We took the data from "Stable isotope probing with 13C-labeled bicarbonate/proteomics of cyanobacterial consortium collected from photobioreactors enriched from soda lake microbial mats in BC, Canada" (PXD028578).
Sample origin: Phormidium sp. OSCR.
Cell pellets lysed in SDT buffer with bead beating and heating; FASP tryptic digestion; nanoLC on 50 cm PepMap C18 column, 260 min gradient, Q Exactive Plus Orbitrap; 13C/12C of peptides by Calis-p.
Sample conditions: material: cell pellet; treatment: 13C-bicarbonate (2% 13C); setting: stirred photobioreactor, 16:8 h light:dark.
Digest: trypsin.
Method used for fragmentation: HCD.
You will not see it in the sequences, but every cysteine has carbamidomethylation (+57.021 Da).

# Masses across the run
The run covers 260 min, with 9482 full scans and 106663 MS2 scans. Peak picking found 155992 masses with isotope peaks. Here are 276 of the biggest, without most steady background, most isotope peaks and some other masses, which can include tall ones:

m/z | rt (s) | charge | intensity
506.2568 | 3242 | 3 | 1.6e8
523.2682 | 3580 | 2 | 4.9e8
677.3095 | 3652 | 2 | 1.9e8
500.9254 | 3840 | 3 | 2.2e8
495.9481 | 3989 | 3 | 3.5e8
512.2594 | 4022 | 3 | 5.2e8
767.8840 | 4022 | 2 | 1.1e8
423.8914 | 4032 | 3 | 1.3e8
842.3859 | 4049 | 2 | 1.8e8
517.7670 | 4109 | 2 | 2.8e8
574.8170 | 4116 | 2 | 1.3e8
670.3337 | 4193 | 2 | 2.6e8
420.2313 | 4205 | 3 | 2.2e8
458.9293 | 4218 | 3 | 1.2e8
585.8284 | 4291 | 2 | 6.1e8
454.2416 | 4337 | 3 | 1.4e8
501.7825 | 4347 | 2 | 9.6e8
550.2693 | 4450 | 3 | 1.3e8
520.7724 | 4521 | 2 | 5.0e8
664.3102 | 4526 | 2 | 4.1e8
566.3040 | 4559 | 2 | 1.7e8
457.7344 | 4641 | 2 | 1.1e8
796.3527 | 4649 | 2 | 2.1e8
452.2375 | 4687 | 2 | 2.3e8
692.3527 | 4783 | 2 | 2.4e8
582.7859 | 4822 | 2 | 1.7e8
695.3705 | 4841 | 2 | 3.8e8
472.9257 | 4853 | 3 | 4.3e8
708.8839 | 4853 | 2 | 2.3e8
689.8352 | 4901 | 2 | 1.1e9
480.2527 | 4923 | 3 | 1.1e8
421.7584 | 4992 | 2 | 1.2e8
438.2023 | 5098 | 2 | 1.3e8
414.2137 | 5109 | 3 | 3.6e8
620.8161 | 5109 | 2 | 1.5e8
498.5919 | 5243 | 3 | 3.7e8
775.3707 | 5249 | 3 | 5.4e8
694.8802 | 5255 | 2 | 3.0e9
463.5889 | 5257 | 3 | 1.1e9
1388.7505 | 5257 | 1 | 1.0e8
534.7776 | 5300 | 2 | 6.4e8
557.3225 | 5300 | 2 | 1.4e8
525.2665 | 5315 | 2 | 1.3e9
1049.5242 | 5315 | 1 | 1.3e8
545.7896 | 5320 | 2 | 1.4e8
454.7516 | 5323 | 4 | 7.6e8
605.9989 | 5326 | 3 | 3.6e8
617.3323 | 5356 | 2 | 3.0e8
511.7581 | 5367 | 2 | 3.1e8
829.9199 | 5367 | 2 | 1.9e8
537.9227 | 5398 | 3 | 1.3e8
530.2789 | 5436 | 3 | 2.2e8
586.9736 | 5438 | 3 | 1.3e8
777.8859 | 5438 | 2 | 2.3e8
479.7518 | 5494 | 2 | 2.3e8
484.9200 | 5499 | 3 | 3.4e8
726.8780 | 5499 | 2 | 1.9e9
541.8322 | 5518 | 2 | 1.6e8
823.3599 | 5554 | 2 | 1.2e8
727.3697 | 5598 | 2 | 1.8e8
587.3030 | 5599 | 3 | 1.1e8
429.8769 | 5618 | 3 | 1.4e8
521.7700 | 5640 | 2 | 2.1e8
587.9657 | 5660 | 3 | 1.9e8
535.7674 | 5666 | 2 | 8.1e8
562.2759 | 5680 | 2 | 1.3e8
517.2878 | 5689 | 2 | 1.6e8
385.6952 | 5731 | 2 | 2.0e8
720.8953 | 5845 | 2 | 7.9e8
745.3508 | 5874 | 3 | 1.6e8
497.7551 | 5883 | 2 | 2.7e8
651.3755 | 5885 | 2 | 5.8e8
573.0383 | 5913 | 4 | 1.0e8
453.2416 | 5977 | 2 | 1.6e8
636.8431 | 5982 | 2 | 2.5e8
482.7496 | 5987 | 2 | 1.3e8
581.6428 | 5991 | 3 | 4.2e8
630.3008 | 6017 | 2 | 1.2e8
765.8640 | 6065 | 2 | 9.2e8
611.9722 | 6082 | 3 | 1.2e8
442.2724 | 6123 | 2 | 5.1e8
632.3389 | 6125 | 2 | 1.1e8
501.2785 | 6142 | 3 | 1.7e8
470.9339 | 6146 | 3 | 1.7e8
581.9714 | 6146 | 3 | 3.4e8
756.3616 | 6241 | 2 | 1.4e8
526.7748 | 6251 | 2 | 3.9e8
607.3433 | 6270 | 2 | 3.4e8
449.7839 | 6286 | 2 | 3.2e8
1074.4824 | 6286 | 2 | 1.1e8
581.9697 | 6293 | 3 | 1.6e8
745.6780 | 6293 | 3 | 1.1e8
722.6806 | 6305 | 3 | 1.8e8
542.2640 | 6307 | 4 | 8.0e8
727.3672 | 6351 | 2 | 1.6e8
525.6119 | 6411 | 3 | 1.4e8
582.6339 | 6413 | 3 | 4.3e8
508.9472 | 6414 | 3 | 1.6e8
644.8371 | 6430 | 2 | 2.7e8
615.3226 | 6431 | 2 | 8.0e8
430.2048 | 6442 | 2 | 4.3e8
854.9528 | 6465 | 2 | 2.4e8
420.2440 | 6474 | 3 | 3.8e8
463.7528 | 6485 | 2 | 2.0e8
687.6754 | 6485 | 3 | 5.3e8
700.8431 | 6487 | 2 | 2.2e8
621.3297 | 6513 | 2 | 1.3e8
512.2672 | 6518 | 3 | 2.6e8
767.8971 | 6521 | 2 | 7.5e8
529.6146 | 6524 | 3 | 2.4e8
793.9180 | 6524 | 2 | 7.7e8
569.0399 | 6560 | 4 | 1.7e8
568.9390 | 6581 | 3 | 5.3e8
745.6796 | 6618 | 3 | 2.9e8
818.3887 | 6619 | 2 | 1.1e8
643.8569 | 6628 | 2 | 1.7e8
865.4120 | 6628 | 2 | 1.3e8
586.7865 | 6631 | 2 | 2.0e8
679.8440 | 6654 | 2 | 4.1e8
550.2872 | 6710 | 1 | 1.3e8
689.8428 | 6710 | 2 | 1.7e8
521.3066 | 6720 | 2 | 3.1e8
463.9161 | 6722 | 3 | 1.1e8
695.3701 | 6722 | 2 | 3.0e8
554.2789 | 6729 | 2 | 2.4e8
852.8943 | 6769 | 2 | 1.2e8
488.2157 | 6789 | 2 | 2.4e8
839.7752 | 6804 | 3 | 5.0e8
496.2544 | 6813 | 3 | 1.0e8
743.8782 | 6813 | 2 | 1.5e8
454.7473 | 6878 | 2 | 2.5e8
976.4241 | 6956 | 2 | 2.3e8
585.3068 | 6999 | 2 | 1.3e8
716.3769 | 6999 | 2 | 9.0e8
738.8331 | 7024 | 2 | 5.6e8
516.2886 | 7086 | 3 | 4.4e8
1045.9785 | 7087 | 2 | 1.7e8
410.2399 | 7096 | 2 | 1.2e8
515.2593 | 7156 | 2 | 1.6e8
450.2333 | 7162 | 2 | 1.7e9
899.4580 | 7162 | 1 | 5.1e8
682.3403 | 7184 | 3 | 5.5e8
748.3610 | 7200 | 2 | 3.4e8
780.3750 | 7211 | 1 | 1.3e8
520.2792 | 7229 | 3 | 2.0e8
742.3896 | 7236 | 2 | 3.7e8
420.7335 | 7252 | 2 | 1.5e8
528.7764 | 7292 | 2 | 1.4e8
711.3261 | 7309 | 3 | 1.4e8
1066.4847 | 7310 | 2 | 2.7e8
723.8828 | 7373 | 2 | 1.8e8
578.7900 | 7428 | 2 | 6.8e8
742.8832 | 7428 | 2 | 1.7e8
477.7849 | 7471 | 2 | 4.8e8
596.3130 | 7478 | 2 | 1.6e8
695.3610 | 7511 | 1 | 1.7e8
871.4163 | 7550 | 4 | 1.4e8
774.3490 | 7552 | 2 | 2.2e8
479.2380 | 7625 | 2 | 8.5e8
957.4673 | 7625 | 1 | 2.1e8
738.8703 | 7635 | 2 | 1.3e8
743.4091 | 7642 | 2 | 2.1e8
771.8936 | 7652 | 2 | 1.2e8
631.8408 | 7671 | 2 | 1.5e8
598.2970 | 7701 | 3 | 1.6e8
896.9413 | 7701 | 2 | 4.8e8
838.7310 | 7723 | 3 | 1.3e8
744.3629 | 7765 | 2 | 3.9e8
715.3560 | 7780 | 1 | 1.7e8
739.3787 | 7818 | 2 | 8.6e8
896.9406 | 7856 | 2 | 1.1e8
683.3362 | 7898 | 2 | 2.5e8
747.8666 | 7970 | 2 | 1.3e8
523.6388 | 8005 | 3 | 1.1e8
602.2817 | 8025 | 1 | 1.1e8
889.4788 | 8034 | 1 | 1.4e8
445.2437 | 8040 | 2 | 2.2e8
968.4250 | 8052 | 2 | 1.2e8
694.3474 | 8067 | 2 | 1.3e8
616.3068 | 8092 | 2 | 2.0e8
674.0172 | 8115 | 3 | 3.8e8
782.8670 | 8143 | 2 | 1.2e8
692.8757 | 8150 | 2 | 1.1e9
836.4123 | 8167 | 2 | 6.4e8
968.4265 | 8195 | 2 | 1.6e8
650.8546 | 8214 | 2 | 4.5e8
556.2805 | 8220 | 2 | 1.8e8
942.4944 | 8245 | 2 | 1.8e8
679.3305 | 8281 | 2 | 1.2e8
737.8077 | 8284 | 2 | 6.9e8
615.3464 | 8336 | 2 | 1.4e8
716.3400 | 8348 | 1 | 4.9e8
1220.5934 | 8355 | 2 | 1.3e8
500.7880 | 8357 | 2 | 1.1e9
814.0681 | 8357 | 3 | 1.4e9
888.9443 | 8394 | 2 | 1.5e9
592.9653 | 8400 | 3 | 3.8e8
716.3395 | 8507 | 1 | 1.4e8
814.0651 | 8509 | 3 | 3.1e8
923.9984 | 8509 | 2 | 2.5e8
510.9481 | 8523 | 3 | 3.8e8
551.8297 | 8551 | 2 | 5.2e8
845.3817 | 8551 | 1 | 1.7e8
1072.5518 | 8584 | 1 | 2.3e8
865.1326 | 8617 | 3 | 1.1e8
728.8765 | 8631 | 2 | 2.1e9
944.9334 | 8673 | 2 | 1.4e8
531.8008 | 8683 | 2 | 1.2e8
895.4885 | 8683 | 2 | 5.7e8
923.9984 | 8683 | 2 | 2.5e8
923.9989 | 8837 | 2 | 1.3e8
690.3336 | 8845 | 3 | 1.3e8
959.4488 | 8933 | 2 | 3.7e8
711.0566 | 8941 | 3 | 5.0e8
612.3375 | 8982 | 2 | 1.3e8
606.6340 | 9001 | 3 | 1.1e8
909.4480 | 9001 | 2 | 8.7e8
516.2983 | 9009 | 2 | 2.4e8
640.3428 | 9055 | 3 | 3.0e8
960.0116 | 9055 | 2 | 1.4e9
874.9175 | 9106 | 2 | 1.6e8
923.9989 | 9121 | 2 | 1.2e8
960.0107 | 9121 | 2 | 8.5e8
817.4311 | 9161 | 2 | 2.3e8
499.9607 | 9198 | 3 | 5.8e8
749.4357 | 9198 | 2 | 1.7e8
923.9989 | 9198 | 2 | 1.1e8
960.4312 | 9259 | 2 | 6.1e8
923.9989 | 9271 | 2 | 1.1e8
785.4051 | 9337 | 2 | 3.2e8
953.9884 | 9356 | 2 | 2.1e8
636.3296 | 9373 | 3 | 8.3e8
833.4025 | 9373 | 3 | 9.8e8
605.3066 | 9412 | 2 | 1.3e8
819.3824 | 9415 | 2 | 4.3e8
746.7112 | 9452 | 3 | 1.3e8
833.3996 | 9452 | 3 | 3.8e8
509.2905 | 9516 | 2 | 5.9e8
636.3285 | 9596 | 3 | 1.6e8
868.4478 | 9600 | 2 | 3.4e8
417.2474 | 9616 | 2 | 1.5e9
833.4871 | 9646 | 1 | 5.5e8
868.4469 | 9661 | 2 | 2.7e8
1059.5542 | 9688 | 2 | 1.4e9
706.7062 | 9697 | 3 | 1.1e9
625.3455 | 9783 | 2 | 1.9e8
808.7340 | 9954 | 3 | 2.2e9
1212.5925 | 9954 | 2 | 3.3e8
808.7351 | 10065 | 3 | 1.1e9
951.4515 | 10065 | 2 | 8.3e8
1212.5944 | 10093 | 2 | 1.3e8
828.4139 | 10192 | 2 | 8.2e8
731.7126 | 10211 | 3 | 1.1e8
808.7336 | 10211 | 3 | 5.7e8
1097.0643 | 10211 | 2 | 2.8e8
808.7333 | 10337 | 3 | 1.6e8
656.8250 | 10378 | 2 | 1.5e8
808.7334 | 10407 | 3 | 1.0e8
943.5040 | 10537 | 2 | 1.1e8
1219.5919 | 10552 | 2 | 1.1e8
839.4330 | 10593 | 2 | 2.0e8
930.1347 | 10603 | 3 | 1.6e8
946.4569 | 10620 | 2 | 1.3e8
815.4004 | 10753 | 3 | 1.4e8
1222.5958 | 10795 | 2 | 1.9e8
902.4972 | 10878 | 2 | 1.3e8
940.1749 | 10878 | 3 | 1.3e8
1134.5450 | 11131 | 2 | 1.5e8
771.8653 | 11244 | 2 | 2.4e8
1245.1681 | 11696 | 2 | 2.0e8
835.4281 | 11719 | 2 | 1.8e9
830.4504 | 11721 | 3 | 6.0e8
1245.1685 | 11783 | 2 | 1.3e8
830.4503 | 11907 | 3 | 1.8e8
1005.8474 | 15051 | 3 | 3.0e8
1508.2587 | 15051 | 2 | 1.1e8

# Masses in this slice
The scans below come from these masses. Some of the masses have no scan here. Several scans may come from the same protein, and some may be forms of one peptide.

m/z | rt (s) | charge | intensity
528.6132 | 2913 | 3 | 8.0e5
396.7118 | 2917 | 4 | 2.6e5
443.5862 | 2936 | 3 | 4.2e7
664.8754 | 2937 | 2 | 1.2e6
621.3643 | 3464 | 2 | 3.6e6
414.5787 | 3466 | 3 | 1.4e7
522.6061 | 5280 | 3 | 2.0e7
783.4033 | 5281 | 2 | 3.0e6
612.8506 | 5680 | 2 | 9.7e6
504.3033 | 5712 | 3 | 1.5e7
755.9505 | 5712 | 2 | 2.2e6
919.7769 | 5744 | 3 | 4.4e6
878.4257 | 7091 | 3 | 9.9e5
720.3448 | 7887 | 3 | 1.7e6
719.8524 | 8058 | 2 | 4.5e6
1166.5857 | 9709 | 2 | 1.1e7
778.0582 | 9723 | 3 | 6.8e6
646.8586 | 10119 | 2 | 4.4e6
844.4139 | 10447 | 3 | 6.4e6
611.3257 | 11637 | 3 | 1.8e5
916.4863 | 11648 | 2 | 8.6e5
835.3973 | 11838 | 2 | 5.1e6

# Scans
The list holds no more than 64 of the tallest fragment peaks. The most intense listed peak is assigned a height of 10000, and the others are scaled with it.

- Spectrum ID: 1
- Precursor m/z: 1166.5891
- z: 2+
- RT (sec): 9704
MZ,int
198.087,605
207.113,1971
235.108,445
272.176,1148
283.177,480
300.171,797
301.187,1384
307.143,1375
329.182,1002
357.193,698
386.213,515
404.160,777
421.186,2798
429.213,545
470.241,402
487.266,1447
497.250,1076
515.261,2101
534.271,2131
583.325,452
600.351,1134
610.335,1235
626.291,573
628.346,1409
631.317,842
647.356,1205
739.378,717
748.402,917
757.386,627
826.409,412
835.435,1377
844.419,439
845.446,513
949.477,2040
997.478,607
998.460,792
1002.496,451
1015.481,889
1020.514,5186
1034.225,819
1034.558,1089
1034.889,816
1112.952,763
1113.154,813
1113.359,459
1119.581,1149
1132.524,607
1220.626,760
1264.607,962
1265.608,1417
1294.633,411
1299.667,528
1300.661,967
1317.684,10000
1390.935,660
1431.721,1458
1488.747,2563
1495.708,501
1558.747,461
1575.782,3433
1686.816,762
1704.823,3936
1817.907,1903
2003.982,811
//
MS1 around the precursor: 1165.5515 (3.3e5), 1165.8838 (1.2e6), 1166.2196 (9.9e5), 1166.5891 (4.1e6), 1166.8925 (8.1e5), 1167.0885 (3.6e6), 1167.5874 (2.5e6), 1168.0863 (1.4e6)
Leading candidate: GTGIWIESGNPTVANSTLLNCK
Conf.: high
Alternatives: n/a
Fragment assignments: b3-H2O = 198.087 | int IW-CO = 272.176 | int IW = 300.171 | a4 = 301.187 | y2 = 307.143 | b4 = 329.182 | int GIW = 357.193 | y3-NH3 = 404.160 | y3 = 421.186 | int WIE = 429.213 | a5 = 487.266 | b5-H2O = 497.250 | b5 = 515.261 | y4 = 534.271 | a6 = 600.351 | b6-H2O = 610.335 | b6 = 628.346 | y5 = 647.356 | b7-H2O = 739.378 | y6 = 748.402 | b7 = 757.386 | b8-H2O = 826.409 | y7 = 835.435 | b8 = 844.419 | y8 = 949.477 | b10-H2O = 997.478 | b10-NH3 = 998.460 | y18^2 = 1002.496 | b10 = 1015.481 | y9 = 1020.514 | y10 = 1119.581 | y11 = 1220.626 | b13-H2O = 1294.633 | y12-H2O = 1299.667 | y12-NH3 = 1300.661 | y12 = 1317.684 | y13 = 1431.721 | y14 = 1488.747 | y15-NH3 = 1558.747 | y15 = 1575.782 | y16-H2O = 1686.816 | y16 = 1704.823 | y17 = 1817.907 | y18 = 2003.982

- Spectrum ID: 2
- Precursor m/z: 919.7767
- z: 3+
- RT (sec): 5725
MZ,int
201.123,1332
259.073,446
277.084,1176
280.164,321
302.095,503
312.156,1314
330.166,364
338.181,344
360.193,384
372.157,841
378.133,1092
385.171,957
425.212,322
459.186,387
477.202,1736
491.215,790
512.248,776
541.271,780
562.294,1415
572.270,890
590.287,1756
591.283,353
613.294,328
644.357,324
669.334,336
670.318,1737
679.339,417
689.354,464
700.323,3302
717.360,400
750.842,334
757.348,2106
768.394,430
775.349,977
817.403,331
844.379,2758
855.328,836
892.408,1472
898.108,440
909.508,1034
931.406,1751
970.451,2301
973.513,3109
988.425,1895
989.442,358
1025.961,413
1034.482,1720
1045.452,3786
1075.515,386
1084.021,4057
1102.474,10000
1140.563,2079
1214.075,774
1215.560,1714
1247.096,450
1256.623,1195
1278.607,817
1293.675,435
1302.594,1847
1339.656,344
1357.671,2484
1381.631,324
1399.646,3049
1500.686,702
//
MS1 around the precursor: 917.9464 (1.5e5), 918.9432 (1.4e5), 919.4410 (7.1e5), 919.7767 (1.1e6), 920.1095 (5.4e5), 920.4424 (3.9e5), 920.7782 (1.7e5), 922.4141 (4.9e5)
Leading candidate: unknown

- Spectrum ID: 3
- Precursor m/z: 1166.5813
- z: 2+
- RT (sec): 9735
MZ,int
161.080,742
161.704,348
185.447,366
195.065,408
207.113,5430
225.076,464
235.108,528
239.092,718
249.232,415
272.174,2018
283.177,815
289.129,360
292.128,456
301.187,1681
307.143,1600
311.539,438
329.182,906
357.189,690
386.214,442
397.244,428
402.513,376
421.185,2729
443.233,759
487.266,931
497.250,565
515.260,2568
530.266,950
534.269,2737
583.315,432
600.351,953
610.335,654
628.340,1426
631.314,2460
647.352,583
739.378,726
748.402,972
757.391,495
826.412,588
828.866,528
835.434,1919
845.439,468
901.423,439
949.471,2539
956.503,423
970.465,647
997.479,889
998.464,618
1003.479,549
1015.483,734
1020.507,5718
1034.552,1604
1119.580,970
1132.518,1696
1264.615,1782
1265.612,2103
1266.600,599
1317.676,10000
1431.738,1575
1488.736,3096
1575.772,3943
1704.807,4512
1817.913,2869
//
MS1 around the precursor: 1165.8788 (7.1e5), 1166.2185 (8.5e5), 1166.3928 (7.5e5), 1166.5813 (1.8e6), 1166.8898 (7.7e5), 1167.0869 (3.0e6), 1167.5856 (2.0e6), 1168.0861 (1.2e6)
Same precursor as scan 1. The peaks in common include that scan's y9, y10, y12, y13, y14, y15, y16 and y17.
Leading candidate: GTGIWIESGNPTVANSTLLNCK
Conf.: high
Alternatives: n/a
Fragment assignments: a4 = 301.187 | y2 = 307.143 | b4 = 329.182 | int GIW = 357.189 | y3 = 421.185 | a5 = 487.266 | b5-H2O = 497.250 | b5 = 515.260 | y4 = 534.269 | a6 = 600.351 | b6-H2O = 610.335 | b6 = 628.340 | y5 = 647.352 | b7-H2O = 739.378 | y6 = 748.402 | b7 = 757.391 | b8-H2O = 826.412 | y7 = 835.434 | y8 = 949.471 | b10-H2O = 997.479 | b10-NH3 = 998.464 | y9-NH3 = 1003.479 | b10 = 1015.483 | y9 = 1020.507 | y10 = 1119.580 | y12 = 1317.676 | y13 = 1431.738 | y14 = 1488.736 | y15 = 1575.772 | y16 = 1704.807 | y17 = 1817.913

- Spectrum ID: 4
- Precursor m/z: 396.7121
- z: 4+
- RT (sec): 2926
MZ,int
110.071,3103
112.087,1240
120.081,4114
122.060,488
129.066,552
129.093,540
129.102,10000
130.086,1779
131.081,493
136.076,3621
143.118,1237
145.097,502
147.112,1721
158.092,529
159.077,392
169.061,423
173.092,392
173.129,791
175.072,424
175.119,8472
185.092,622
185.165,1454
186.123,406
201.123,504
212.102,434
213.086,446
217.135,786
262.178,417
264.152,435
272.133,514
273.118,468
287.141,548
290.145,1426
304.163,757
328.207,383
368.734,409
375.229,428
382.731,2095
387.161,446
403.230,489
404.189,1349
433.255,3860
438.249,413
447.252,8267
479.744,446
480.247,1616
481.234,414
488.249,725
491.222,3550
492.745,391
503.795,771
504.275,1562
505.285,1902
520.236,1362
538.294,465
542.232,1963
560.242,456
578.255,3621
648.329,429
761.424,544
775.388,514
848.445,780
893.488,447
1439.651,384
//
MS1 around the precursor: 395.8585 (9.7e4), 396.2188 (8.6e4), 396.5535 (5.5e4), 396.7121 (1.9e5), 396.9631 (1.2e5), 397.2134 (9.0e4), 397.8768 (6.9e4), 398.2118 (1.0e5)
Leading candidate: R[Methyl]RPVPSGELSSNDR
Conf.: low
Alternatives: RR[Methyl]PVPSGELSSNDR, low
Too few site-determining ions to place the modification firmly.
Fragment assignments (first sequence): R-NH3 immonium = 112.087 | y1-NH3 = 158.092 | y1 = 175.119 | b4^2 = 262.178 | y2-H2O = 272.133 | y2-NH3 = 273.118 | y2 = 290.145 | b7^2 = 382.731 | y3-NH3 = 387.161 | y3 = 404.189 | b8-H2O^2 = 438.249 | b8^2 = 447.252 | y4 = 491.222 | b9^2 = 503.795 | y5-H2O = 560.242 | y5 = 578.255

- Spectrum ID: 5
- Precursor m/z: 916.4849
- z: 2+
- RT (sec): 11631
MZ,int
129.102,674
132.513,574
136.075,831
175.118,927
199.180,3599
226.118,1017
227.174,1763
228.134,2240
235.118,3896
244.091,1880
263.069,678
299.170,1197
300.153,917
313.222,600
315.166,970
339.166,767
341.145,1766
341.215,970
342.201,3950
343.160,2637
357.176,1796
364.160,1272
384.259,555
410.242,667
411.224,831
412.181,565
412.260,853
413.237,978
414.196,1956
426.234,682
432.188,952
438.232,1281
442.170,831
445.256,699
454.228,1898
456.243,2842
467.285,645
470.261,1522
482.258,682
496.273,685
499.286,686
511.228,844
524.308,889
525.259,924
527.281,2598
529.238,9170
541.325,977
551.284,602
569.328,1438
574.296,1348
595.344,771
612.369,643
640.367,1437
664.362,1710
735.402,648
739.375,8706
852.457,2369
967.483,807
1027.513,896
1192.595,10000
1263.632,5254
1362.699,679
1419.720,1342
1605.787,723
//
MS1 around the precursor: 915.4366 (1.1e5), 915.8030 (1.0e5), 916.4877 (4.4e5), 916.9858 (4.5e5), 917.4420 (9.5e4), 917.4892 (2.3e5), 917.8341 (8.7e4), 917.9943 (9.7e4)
Leading candidate: LLDAGVAPQDIPLPHEF
Conf.: high
Alternatives: n/a
Fragment assignments: a2 = 199.180 | int PQ = 226.118 | b2 = 227.174 | int AGV = 228.134 | int PH = 235.118 | int QD = 244.091 | int AGVA = 299.170 | int LDA = 300.153 | int PQD = 341.145 | b3 = 342.201 | int DAGV = 343.160 | int QDI = 357.176 | int PHE = 364.160 | int APQD = 412.181 | b4 = 413.237 | y3 = 432.188 | int PLPH = 445.256 | int PQDI = 454.228 | b5 = 470.261 | y4-H2O = 511.228 | y4 = 529.238 | b6 = 569.328 | int PLPHE = 574.296 | a7 = 612.369 | b7 = 640.367 | int PQDIPL = 664.362 | y6 = 739.375 | y7 = 852.457 | y8 = 967.483 | y10 = 1192.595 | y11 = 1263.632 | y12 = 1362.699 | y13 = 1419.720 | y15 = 1605.787

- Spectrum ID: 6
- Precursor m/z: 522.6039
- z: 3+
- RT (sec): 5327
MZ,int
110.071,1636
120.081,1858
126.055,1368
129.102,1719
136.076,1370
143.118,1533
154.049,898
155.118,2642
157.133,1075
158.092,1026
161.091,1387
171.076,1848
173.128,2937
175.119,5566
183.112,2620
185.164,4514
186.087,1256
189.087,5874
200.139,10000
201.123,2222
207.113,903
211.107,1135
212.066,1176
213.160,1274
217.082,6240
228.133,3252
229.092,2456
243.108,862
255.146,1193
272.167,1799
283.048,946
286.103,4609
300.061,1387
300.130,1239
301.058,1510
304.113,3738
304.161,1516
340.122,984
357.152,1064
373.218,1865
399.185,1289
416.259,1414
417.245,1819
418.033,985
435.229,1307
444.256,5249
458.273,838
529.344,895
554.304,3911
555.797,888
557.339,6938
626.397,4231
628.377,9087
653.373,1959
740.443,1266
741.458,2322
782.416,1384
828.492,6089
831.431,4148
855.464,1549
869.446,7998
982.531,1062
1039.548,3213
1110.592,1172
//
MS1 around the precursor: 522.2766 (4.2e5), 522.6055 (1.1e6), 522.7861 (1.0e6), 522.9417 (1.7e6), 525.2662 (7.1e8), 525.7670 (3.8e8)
Leading candidate: NLNNAGISEVHIER
Conf.: high
Alternatives: n/a
Fragment assignments: H immonium = 110.071 | y1-NH3 = 158.092 | y1 = 175.119 | a2 = 200.139 | b2-NH3 = 211.107 | b2 = 228.133 | int NAG = 243.108 | int NNA = 300.130 | y2 = 304.161 | int NNAG = 357.152 | y3 = 417.245 | y7^2 = 435.229 | y4 = 554.304 | y10^2 = 555.797 | y5 = 653.373 | y6 = 782.416 | y7 = 869.446 | y8 = 982.531 | y9 = 1039.548 | y10 = 1110.592

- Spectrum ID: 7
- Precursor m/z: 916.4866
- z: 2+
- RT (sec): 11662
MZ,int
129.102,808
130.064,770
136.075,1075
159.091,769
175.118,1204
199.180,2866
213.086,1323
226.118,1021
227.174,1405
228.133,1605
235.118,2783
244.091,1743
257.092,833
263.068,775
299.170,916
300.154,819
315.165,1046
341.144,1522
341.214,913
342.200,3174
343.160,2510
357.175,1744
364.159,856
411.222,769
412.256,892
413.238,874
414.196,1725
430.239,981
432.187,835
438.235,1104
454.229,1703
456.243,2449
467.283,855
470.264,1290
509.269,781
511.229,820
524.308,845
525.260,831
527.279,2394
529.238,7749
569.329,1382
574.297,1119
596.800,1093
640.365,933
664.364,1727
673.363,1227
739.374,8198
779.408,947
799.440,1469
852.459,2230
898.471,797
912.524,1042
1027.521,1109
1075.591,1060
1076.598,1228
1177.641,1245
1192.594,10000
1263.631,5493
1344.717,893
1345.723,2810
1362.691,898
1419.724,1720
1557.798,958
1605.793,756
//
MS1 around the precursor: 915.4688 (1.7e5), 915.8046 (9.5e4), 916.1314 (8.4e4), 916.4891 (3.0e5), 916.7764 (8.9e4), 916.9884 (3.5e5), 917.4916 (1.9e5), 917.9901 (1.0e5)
Same precursor as scan 5. Recurring here: scan 5's y4, y6, y7, y10, y11, y12, y13 and y15.
Leading candidate: LLDAGVAPQDIPLPHEF
Conf.: high
Alternatives: n/a
Fragment assignments: a2 = 199.180 | int PQ = 226.118 | b2 = 227.174 | int AGV = 228.133 | int PH = 235.118 | int QD = 244.091 | int AGVA = 299.170 | int LDA = 300.154 | int PQD = 341.144 | b3 = 342.200 | int DAGV = 343.160 | int QDI = 357.175 | int PHE = 364.159 | b4 = 413.238 | y3 = 432.187 | int PQDI = 454.229 | b5 = 470.264 | y4-H2O = 511.229 | y4 = 529.238 | b6 = 569.329 | int PLPHE = 574.297 | y10^2 = 596.800 | b7 = 640.365 | int PQDIPL = 664.364 | y6 = 739.374 | y7 = 852.459 | y10 = 1192.594 | y11 = 1263.631 | y12 = 1362.691 | y13 = 1419.724 | y15 = 1605.793

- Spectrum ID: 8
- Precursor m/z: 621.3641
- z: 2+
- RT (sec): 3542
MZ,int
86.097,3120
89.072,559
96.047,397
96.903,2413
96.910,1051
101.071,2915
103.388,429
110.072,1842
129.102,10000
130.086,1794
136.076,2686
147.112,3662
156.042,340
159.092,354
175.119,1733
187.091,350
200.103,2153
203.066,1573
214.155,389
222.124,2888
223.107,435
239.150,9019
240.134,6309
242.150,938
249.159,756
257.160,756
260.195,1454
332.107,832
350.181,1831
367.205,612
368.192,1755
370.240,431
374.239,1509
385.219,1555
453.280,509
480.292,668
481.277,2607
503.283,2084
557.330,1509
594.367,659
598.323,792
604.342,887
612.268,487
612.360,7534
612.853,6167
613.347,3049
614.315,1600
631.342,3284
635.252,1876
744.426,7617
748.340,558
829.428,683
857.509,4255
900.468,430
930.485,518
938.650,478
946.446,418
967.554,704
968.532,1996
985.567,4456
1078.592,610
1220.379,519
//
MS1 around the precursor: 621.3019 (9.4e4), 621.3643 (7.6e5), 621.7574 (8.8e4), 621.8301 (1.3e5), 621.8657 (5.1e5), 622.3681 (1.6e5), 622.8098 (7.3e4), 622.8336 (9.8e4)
Leading candidate: QKQILQENLK
Conf.: high
Alternatives: n/a
Fragment assignments: L/I immonium = 86.097 | a1 = 101.071 | y1-H2O = 129.102 | y1-NH3 = 130.086 | y1 = 147.112 | int QI-CO = 214.155 | b2-H2O = 239.150 | b2-NH3 = 240.134 | int QI = 242.150 | b2 = 257.160 | y2 = 260.195 | b3-H2O = 367.205 | b3-NH3 = 368.192 | y3 = 374.239 | b3 = 385.219 | b4-H2O = 480.292 | b4-NH3 = 481.277 | y4 = 503.283 | y9^2 = 557.330 | parent-H2O^2 = 612.360 | parent-NH3^2 = 612.853 | y5-NH3 = 614.315 | y5 = 631.342 | y6 = 744.426 | y7 = 857.509 | y8-H2O = 967.554 | y8-NH3 = 968.532 | y8 = 985.567 | b9-NH3 = 1078.592

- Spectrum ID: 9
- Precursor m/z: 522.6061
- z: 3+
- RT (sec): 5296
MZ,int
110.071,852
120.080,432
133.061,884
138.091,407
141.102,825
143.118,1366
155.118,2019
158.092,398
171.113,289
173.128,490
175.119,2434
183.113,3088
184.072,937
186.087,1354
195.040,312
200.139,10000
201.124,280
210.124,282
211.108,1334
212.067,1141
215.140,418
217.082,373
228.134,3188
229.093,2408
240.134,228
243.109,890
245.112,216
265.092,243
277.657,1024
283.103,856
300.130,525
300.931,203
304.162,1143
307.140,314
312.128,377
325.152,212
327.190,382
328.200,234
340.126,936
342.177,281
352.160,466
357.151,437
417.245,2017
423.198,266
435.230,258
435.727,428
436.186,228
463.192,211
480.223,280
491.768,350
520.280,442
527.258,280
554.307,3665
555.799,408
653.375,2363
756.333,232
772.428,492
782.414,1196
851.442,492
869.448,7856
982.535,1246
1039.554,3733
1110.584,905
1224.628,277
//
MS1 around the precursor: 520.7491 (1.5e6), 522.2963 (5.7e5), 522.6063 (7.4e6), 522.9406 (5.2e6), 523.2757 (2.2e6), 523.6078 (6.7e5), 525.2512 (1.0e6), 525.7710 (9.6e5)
Same precursor as scan 6. Shared peaks include scan 6's y5, y6, y7, y7^2, y8, y9, y10 and y10^2.
Leading candidate: NLNNAGISEVHIER
Conf.: high
Alternatives: n/a
Fragment assignments: H immonium = 110.071 | int GI-CO = 143.118 | y1-NH3 = 158.092 | int GI = 171.113 | int IS-CO = 173.128 | y1 = 175.119 | int IS-H2O = 183.113 | int NA = 186.087 | a2 = 200.139 | int IS = 201.124 | b2-H2O = 210.124 | b2-NH3 = 211.108 | int SE = 217.082 | b2 = 228.134 | int NN = 229.093 | int NAG = 243.109 | y4^2 = 277.657 | int NNA = 300.130 | y2 = 304.162 | b3-NH3 = 325.152 | y5^2 = 327.190 | b3 = 342.177 | int NNAG = 357.151 | y3 = 417.245 | y7^2 = 435.230 | y8^2 = 491.768 | y9^2 = 520.280 | b5 = 527.258 | y4 = 554.307 | y10^2 = 555.799 | y5 = 653.375 | y6 = 782.414 | y7-H2O = 851.442 | y7 = 869.448 | y8 = 982.535 | y9 = 1039.554 | y10 = 1110.584 | y11 = 1224.628

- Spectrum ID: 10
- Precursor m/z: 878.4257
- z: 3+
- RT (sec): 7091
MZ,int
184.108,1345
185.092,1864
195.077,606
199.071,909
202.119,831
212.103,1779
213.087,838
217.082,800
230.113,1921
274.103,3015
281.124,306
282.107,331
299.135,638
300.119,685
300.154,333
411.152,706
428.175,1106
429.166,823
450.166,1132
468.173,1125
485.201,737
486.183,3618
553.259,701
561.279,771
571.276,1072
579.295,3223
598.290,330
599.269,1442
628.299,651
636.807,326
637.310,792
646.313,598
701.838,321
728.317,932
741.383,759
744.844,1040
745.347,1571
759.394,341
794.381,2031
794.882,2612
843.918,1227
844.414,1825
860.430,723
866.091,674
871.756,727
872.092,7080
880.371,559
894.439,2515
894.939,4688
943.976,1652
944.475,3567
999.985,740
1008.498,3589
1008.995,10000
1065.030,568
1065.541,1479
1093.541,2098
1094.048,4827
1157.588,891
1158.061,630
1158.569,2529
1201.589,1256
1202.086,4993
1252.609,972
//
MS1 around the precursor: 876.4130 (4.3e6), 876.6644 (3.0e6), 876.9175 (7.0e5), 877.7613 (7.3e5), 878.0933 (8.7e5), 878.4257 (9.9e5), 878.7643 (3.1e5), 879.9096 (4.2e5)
Leading candidate: unknown

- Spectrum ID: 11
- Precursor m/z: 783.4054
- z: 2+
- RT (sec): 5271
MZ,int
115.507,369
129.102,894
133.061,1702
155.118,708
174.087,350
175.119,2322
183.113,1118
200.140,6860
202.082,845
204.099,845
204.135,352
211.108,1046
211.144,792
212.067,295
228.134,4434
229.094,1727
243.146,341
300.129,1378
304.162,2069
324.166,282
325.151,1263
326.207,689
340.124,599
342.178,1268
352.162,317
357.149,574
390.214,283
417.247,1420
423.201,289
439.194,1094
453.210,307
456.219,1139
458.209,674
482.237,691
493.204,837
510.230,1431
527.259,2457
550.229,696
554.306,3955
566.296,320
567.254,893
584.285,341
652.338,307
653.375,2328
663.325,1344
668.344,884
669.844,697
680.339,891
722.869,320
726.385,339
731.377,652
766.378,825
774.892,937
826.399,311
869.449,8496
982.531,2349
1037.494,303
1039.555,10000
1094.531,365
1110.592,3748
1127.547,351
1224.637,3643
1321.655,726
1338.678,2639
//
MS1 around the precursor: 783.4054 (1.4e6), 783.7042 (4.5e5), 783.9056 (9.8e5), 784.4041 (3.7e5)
Same neutral mass as scan 9, at another charge and at about the same time. Recurring here: that scan's y3, y4, y5, y7, y8, y9, y10 and y11.
Leading candidate: NLNNAGISEVHIER
Conf.: high
Alternatives: n/a
Fragment assignments: y1 = 175.119 | a2 = 200.140 | b2-NH3 = 211.108 | b2 = 228.134 | int NN = 229.094 | int NNA = 300.129 | y2 = 304.162 | b3-H2O = 324.166 | b3-NH3 = 325.151 | b3 = 342.178 | y3 = 417.247 | b4-NH3 = 439.194 | int SEVH = 453.210 | b4 = 456.219 | b5-NH3 = 510.230 | b5 = 527.259 | y4 = 554.306 | b6-NH3 = 567.254 | b6 = 584.285 | y5 = 653.375 | y12^2 = 669.844 | b7-NH3 = 680.339 | y13^2 = 726.385 | parent-NH3^2 = 774.892 | y7 = 869.449 | y8 = 982.531 | y9 = 1039.555 | y10 = 1110.592 | y11 = 1224.637 | y12-NH3 = 1321.655 | y12 = 1338.678

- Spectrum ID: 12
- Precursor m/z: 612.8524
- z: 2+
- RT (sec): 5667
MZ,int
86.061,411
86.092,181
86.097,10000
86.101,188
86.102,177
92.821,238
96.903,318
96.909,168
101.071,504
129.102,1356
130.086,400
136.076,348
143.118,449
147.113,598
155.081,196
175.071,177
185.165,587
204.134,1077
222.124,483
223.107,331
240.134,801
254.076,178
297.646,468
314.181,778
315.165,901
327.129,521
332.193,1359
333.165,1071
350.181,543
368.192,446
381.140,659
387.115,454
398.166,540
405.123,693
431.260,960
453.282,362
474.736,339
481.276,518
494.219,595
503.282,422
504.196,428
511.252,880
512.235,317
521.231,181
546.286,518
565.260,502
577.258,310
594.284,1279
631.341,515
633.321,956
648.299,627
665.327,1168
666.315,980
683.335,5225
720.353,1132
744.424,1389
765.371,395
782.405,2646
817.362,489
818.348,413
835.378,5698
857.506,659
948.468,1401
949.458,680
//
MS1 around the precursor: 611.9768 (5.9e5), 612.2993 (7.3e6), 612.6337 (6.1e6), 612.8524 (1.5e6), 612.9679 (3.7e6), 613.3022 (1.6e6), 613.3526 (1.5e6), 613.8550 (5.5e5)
Against scan 8, this peptide measures about 17.02 Da lighter. The peaks in common include that scan's y1, y4, y5, y6 and y7. Shifted by that mass: scan 8's b2 to 240.134, b3 to 368.192.
Leading candidate: [Gln->pyro-Glu]-QKQILQENLK
Conf.: high
Alternatives: n/a
Fragment assignments: L/I immonium = 86.097 | Q immonium = 101.071 | y1-H2O = 129.102 | y1-NH3 = 130.086 | y1 = 147.113 | b2-H2O = 222.124 | b2-NH3 = 223.107 | b2 = 240.134 | b3-H2O = 350.181 | b3 = 368.192 | a4 = 453.282 | b4 = 481.276 | y4 = 503.282 | y5 = 631.341 | y6 = 744.424 | y7 = 857.506

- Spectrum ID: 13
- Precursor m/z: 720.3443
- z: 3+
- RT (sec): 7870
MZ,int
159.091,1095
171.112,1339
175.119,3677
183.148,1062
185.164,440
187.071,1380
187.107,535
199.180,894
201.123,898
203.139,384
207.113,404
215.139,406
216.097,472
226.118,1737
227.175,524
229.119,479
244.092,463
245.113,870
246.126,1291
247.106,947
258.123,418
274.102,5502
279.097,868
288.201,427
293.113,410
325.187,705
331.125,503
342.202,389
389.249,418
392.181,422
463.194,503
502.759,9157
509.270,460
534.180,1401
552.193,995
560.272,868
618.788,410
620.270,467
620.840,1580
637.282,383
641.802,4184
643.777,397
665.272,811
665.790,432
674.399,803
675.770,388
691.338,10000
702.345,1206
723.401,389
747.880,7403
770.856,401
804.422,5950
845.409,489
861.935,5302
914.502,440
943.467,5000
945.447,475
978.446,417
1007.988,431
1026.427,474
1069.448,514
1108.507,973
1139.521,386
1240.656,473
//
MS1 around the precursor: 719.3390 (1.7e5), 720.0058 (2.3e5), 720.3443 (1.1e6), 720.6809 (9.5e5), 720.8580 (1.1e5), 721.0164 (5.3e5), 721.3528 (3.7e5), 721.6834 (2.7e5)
Leading candidate: unassigned

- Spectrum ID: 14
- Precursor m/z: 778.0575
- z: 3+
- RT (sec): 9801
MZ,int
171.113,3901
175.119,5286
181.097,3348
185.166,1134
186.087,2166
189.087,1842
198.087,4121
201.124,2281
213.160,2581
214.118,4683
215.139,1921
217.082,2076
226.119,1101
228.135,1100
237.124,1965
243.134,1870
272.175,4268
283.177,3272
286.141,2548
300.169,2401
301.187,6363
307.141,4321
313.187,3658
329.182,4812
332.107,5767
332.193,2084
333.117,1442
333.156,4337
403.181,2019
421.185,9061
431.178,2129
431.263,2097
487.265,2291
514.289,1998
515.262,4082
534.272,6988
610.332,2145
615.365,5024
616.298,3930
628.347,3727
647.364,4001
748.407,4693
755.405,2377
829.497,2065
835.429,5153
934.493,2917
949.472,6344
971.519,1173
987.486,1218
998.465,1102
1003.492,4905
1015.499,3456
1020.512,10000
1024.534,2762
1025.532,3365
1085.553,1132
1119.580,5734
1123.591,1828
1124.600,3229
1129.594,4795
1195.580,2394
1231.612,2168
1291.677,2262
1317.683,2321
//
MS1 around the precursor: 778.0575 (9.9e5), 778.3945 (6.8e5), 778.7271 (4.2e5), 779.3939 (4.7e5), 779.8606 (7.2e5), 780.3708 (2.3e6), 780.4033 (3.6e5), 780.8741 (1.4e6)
The same neutral mass as scan 3, at another charge. Shared peaks include that scan's y4, y5, y6, y7, y8, y9, y10 and y12.
Leading candidate: GTGIWIESGNPTVANSTLLNCK
Conf.: high
Alternatives: n/a
Fragment assignments: int GI = 171.113 | int AN = 186.087 | int ST = 189.087 | b3-H2O = 198.087 | int TV = 201.124 | int TL = 215.139 | int ES = 217.082 | int LN = 228.135 | int IE = 243.134 | int IW-CO = 272.175 | int IW = 300.169 | a4 = 301.187 | y2 = 307.141 | b4 = 329.182 | y3 = 421.185 | a5 = 487.265 | b5 = 515.262 | y4 = 534.272 | b6-H2O = 610.332 | b6 = 628.347 | y5 = 647.364 | y6 = 748.407 | y7 = 835.429 | y8 = 949.472 | a10 = 987.486 | b10-NH3 = 998.465 | y9-NH3 = 1003.492 | b10 = 1015.499 | y9 = 1020.512 | y10 = 1119.580 | b12-H2O = 1195.580 | y12 = 1317.683

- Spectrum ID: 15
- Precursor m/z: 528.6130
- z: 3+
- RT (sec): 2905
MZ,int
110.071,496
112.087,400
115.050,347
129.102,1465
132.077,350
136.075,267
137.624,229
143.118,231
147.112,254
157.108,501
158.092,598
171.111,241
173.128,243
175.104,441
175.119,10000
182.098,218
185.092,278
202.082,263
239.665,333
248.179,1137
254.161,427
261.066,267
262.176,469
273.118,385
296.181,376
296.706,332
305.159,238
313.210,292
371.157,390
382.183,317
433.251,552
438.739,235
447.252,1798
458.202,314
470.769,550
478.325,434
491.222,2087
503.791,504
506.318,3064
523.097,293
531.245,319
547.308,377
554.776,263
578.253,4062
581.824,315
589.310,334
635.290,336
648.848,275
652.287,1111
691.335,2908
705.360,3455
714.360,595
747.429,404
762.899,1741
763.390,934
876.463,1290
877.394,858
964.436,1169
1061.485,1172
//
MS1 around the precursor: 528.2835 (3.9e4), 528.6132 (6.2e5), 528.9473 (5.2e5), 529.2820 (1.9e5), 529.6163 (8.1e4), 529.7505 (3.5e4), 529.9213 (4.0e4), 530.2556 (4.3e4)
Leading candidate: no peptide assigned

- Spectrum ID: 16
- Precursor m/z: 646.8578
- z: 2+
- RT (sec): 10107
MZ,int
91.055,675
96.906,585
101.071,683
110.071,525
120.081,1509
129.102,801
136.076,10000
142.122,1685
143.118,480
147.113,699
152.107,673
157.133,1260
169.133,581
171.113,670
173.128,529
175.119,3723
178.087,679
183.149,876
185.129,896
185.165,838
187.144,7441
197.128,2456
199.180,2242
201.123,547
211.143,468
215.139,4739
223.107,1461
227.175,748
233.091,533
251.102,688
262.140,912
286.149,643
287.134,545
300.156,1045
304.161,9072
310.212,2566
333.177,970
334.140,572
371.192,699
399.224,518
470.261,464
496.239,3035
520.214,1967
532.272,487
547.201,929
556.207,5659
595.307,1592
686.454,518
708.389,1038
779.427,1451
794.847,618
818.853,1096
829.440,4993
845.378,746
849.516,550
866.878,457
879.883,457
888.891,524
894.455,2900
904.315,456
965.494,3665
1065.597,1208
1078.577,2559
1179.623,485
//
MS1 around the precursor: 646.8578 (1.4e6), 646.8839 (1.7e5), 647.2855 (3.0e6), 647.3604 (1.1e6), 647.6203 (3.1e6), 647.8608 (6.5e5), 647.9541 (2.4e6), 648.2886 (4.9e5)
Leading candidate: LTLADALVYADK
Conf.: high
Alternatives: n/a
Fragment assignments: y1-H2O = 129.102 | Y immonium = 136.076 | y1 = 147.113 | int LA-CO = 157.133 | int LA = 185.129 | a2 = 187.144 | b2-H2O = 197.128 | b2 = 215.139 | y2 = 262.140 | int LAD = 300.156 | b3-H2O = 310.212 | y3 = 333.177 | int LADA = 371.192 | int DALV = 399.224 | y4 = 496.239 | y5 = 595.307 | y6 = 708.389 | y7 = 779.427 | y8 = 894.455 | y9 = 965.494 | y10 = 1078.577 | y11 = 1179.623

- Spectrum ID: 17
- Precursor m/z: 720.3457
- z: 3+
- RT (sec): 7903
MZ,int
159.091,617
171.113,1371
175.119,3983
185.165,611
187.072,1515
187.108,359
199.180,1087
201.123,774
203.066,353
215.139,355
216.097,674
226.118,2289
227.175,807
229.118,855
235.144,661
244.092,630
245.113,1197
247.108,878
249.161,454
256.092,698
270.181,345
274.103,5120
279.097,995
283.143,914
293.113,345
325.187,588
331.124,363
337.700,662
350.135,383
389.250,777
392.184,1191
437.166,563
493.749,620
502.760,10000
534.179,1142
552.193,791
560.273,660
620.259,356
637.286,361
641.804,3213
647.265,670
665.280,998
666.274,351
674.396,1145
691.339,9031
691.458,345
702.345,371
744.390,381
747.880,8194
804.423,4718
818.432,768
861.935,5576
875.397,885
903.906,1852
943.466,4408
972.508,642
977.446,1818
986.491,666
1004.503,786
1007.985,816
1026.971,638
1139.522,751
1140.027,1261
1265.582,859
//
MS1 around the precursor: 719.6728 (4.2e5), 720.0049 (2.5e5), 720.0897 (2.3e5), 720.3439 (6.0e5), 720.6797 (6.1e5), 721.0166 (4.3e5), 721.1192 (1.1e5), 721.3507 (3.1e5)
Leading candidate: unknown

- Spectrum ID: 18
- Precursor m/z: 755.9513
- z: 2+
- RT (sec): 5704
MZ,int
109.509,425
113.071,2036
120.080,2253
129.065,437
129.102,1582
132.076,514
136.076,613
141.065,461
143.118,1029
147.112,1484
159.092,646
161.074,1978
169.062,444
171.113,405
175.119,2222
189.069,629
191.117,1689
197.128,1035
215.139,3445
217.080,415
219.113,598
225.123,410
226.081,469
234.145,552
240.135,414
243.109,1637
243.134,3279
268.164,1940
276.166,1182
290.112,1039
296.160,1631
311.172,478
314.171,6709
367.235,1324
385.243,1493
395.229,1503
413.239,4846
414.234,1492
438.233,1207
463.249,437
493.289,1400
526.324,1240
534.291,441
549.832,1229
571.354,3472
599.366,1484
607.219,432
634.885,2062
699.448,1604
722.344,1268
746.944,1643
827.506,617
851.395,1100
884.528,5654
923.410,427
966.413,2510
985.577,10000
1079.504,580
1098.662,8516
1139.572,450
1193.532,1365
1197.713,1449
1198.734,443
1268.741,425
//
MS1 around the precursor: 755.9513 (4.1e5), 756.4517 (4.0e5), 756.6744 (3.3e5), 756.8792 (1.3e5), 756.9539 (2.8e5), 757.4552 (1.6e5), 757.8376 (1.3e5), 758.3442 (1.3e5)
Leading candidate: ELAVITGQKPVVTR
Conf.: high
Alternatives: n/a
Fragment assignments: int AV-CO = 143.118 | int AV = 171.113 | y1 = 175.119 | int PV = 197.128 | a2 = 215.139 | b2-H2O = 225.123 | b2 = 243.134 | y2 = 276.166 | b3-H2O = 296.160 | b3 = 314.171 | a4 = 385.243 | b4-H2O = 395.229 | b4 = 413.239 | y9^2 = 493.289 | b5 = 526.324 | y10^2 = 549.832 | y5 = 571.354 | y11^2 = 599.366 | y12^2 = 634.885 | y6 = 699.448 | parent-H2O^2 = 746.944 | y7 = 827.506 | y8 = 884.528 | y9 = 985.577 | y10 = 1098.662

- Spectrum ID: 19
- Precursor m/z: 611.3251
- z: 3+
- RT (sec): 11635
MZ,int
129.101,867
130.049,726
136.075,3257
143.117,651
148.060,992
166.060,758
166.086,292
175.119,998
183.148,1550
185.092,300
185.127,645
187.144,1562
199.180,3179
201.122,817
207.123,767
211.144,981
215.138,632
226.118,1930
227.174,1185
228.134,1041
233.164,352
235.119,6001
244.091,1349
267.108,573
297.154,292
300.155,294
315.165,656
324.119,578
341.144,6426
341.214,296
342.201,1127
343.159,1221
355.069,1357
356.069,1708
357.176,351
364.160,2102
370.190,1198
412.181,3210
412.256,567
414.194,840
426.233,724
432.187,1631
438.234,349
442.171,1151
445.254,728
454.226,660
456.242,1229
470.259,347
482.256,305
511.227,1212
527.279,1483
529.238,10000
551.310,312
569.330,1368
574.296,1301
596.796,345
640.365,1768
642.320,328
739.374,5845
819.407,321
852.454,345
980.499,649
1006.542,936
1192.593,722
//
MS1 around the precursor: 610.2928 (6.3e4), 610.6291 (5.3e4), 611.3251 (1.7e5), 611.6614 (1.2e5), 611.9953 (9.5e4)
The same neutral mass as scan 5, in a different charge state and at about the same time. The peaks in common include scan 5's b5, b6, b7, y3, y4, y6, y7 and y10.
Leading candidate: LLDAGVAPQDIPLPHEF
Conf.: high
Alternatives: n/a
Fragment assignments: y1 = 166.086 | a2 = 199.180 | b2 = 227.174 | int AGV = 228.134 | int DAG = 244.091 | int APQ = 297.154 | int LDA = 300.155 | int PQD = 341.144 | b3 = 342.201 | int DAGV = 343.159 | int QDI = 357.176 | int PHE = 364.160 | y6^2 = 370.190 | int APQD = 412.181 | y3 = 432.187 | int PLPH = 445.254 | int PQDI = 454.226 | b5 = 470.259 | y4-H2O = 511.227 | y4 = 529.238 | b6-H2O = 551.310 | b6 = 569.330 | int PLPHE = 574.296 | y10^2 = 596.796 | b7 = 640.365 | y5 = 642.320 | y6 = 739.374 | y7 = 852.454 | b10 = 980.499 | y10 = 1192.593

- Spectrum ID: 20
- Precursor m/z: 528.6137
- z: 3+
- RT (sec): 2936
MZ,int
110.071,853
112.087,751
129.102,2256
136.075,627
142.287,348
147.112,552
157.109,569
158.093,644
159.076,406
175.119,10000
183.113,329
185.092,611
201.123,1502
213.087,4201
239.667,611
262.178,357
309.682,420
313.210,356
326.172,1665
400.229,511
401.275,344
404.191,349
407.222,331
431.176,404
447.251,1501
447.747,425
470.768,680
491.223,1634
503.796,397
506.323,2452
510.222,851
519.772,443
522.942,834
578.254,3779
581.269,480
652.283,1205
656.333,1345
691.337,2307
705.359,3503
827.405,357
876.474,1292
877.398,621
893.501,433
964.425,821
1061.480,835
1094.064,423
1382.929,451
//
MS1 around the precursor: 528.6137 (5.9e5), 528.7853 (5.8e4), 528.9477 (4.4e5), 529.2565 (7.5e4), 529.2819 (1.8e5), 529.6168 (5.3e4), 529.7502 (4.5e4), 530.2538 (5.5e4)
Leading candidate: not identified

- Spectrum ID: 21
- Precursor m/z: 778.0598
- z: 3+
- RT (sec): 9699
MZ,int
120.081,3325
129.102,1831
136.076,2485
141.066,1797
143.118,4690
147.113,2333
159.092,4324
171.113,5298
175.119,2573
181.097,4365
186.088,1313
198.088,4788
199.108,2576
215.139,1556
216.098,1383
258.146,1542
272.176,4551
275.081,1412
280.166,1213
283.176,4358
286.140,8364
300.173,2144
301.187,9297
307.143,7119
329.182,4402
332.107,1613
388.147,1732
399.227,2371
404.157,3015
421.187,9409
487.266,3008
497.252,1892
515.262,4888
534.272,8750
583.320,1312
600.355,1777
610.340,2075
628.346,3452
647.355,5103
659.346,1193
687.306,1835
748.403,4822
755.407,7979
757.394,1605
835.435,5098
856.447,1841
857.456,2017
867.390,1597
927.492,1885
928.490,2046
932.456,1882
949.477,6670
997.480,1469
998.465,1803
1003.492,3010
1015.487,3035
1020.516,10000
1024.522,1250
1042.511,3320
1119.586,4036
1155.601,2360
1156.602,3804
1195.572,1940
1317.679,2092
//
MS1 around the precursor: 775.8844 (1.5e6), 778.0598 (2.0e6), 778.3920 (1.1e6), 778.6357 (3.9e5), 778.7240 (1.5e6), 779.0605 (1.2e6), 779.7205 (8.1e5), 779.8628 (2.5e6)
Same neutral mass as scan 1, at another charge and at about the same time. Recurring here: that scan's y4, y5, y6, y7, y8, y9, y10 and y12.
Leading candidate: GTGIWIESGNPTVANSTLLNCK
Conf.: high
Alternatives: n/a
Fragment assignments: y1-H2O = 129.102 | b2-H2O = 141.066 | int GI-CO = 143.118 | y1 = 147.113 | W immonium = 159.092 | int GI = 171.113 | int PT-H2O = 181.097 | int AN = 186.088 | b3-H2O = 198.088 | int PT = 199.108 | int TL = 215.139 | b3 = 216.098 | int IW-CO = 272.176 | int NC = 275.081 | int IW = 300.173 | a4 = 301.187 | y2 = 307.143 | b4 = 329.182 | int ESGN = 388.147 | y3-NH3 = 404.157 | y3 = 421.187 | a5 = 487.266 | b5-H2O = 497.252 | b5 = 515.262 | y4 = 534.272 | a6 = 600.355 | b6-H2O = 610.340 | b6 = 628.346 | y5 = 647.355 | y12^2 = 659.346 | y6 = 748.403 | b7 = 757.394 | y7 = 835.435 | y8-NH3 = 932.456 | y8 = 949.477 | b10-H2O = 997.480 | b10-NH3 = 998.465 | y9-NH3 = 1003.492 | b10 = 1015.487 | y9 = 1020.516 | y10 = 1119.586 | b12-H2O = 1195.572 | y12 = 1317.679

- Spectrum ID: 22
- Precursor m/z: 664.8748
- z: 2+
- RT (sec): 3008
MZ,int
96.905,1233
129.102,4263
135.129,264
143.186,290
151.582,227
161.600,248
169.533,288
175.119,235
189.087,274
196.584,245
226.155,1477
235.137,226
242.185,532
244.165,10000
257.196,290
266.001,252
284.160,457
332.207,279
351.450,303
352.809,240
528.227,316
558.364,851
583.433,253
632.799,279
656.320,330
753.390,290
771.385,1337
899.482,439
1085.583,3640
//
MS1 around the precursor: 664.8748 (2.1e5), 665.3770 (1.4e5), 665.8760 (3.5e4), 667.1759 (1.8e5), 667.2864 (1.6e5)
Leading candidate: STLKKPDLSDPK
Conf.: fairly high
Alternatives: n/a
Fragment assignments: y1-H2O = 129.102 | b2 = 189.087 | y2-H2O = 226.155 | int LK = 242.185 | y2 = 244.165 | int KK = 257.196 | b3-H2O = 284.160 | int PDLSD = 528.227 | b5 = 558.364 | y6-H2O = 656.320 | y7 = 771.385 | y8 = 899.482 | b10 = 1085.583

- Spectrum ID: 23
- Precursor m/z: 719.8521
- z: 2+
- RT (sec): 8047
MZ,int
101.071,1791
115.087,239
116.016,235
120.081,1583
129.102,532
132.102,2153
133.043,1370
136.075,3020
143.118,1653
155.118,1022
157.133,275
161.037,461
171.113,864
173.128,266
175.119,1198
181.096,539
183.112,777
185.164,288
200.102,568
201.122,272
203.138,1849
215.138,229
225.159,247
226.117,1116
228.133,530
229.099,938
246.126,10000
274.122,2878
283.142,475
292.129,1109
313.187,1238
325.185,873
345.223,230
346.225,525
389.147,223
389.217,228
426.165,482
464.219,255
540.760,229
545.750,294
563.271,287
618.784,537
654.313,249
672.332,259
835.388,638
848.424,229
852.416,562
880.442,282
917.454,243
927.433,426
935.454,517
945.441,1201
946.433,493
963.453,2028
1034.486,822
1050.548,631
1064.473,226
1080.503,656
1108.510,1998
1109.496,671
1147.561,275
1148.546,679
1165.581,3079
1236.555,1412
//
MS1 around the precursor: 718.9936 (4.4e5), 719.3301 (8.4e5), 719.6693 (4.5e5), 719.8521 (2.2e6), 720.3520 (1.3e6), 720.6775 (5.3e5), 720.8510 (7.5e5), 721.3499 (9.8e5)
Leading candidate: unidentified

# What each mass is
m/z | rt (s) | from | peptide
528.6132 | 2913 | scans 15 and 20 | unassigned
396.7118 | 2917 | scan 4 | R[Methyl]RPVPSGELSSNDR (site uncertain)
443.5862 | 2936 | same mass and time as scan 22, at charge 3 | STLKKPDLSDPK
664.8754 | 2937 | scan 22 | STLKKPDLSDPK
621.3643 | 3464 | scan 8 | QKQILQENLK
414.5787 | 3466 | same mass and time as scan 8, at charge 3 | QKQILQENLK
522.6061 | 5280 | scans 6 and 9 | NLNNAGISEVHIER
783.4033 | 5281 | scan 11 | NLNNAGISEVHIER
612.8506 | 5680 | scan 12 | [Gln->pyro-Glu]-QKQILQENLK
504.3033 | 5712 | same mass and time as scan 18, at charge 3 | ELAVITGQKPVVTR
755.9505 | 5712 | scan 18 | ELAVITGQKPVVTR
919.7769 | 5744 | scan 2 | unassigned
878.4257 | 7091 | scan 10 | unassigned
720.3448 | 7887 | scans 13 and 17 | unassigned
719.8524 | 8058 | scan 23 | unassigned
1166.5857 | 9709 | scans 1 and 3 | GTGIWIESGNPTVANSTLLNCK
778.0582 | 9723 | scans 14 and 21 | GTGIWIESGNPTVANSTLLNCK
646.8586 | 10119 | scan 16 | LTLADALVYADK
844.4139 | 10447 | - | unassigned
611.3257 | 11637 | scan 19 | LLDAGVAPQDIPLPHEF
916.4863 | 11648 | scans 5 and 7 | LLDAGVAPQDIPLPHEF
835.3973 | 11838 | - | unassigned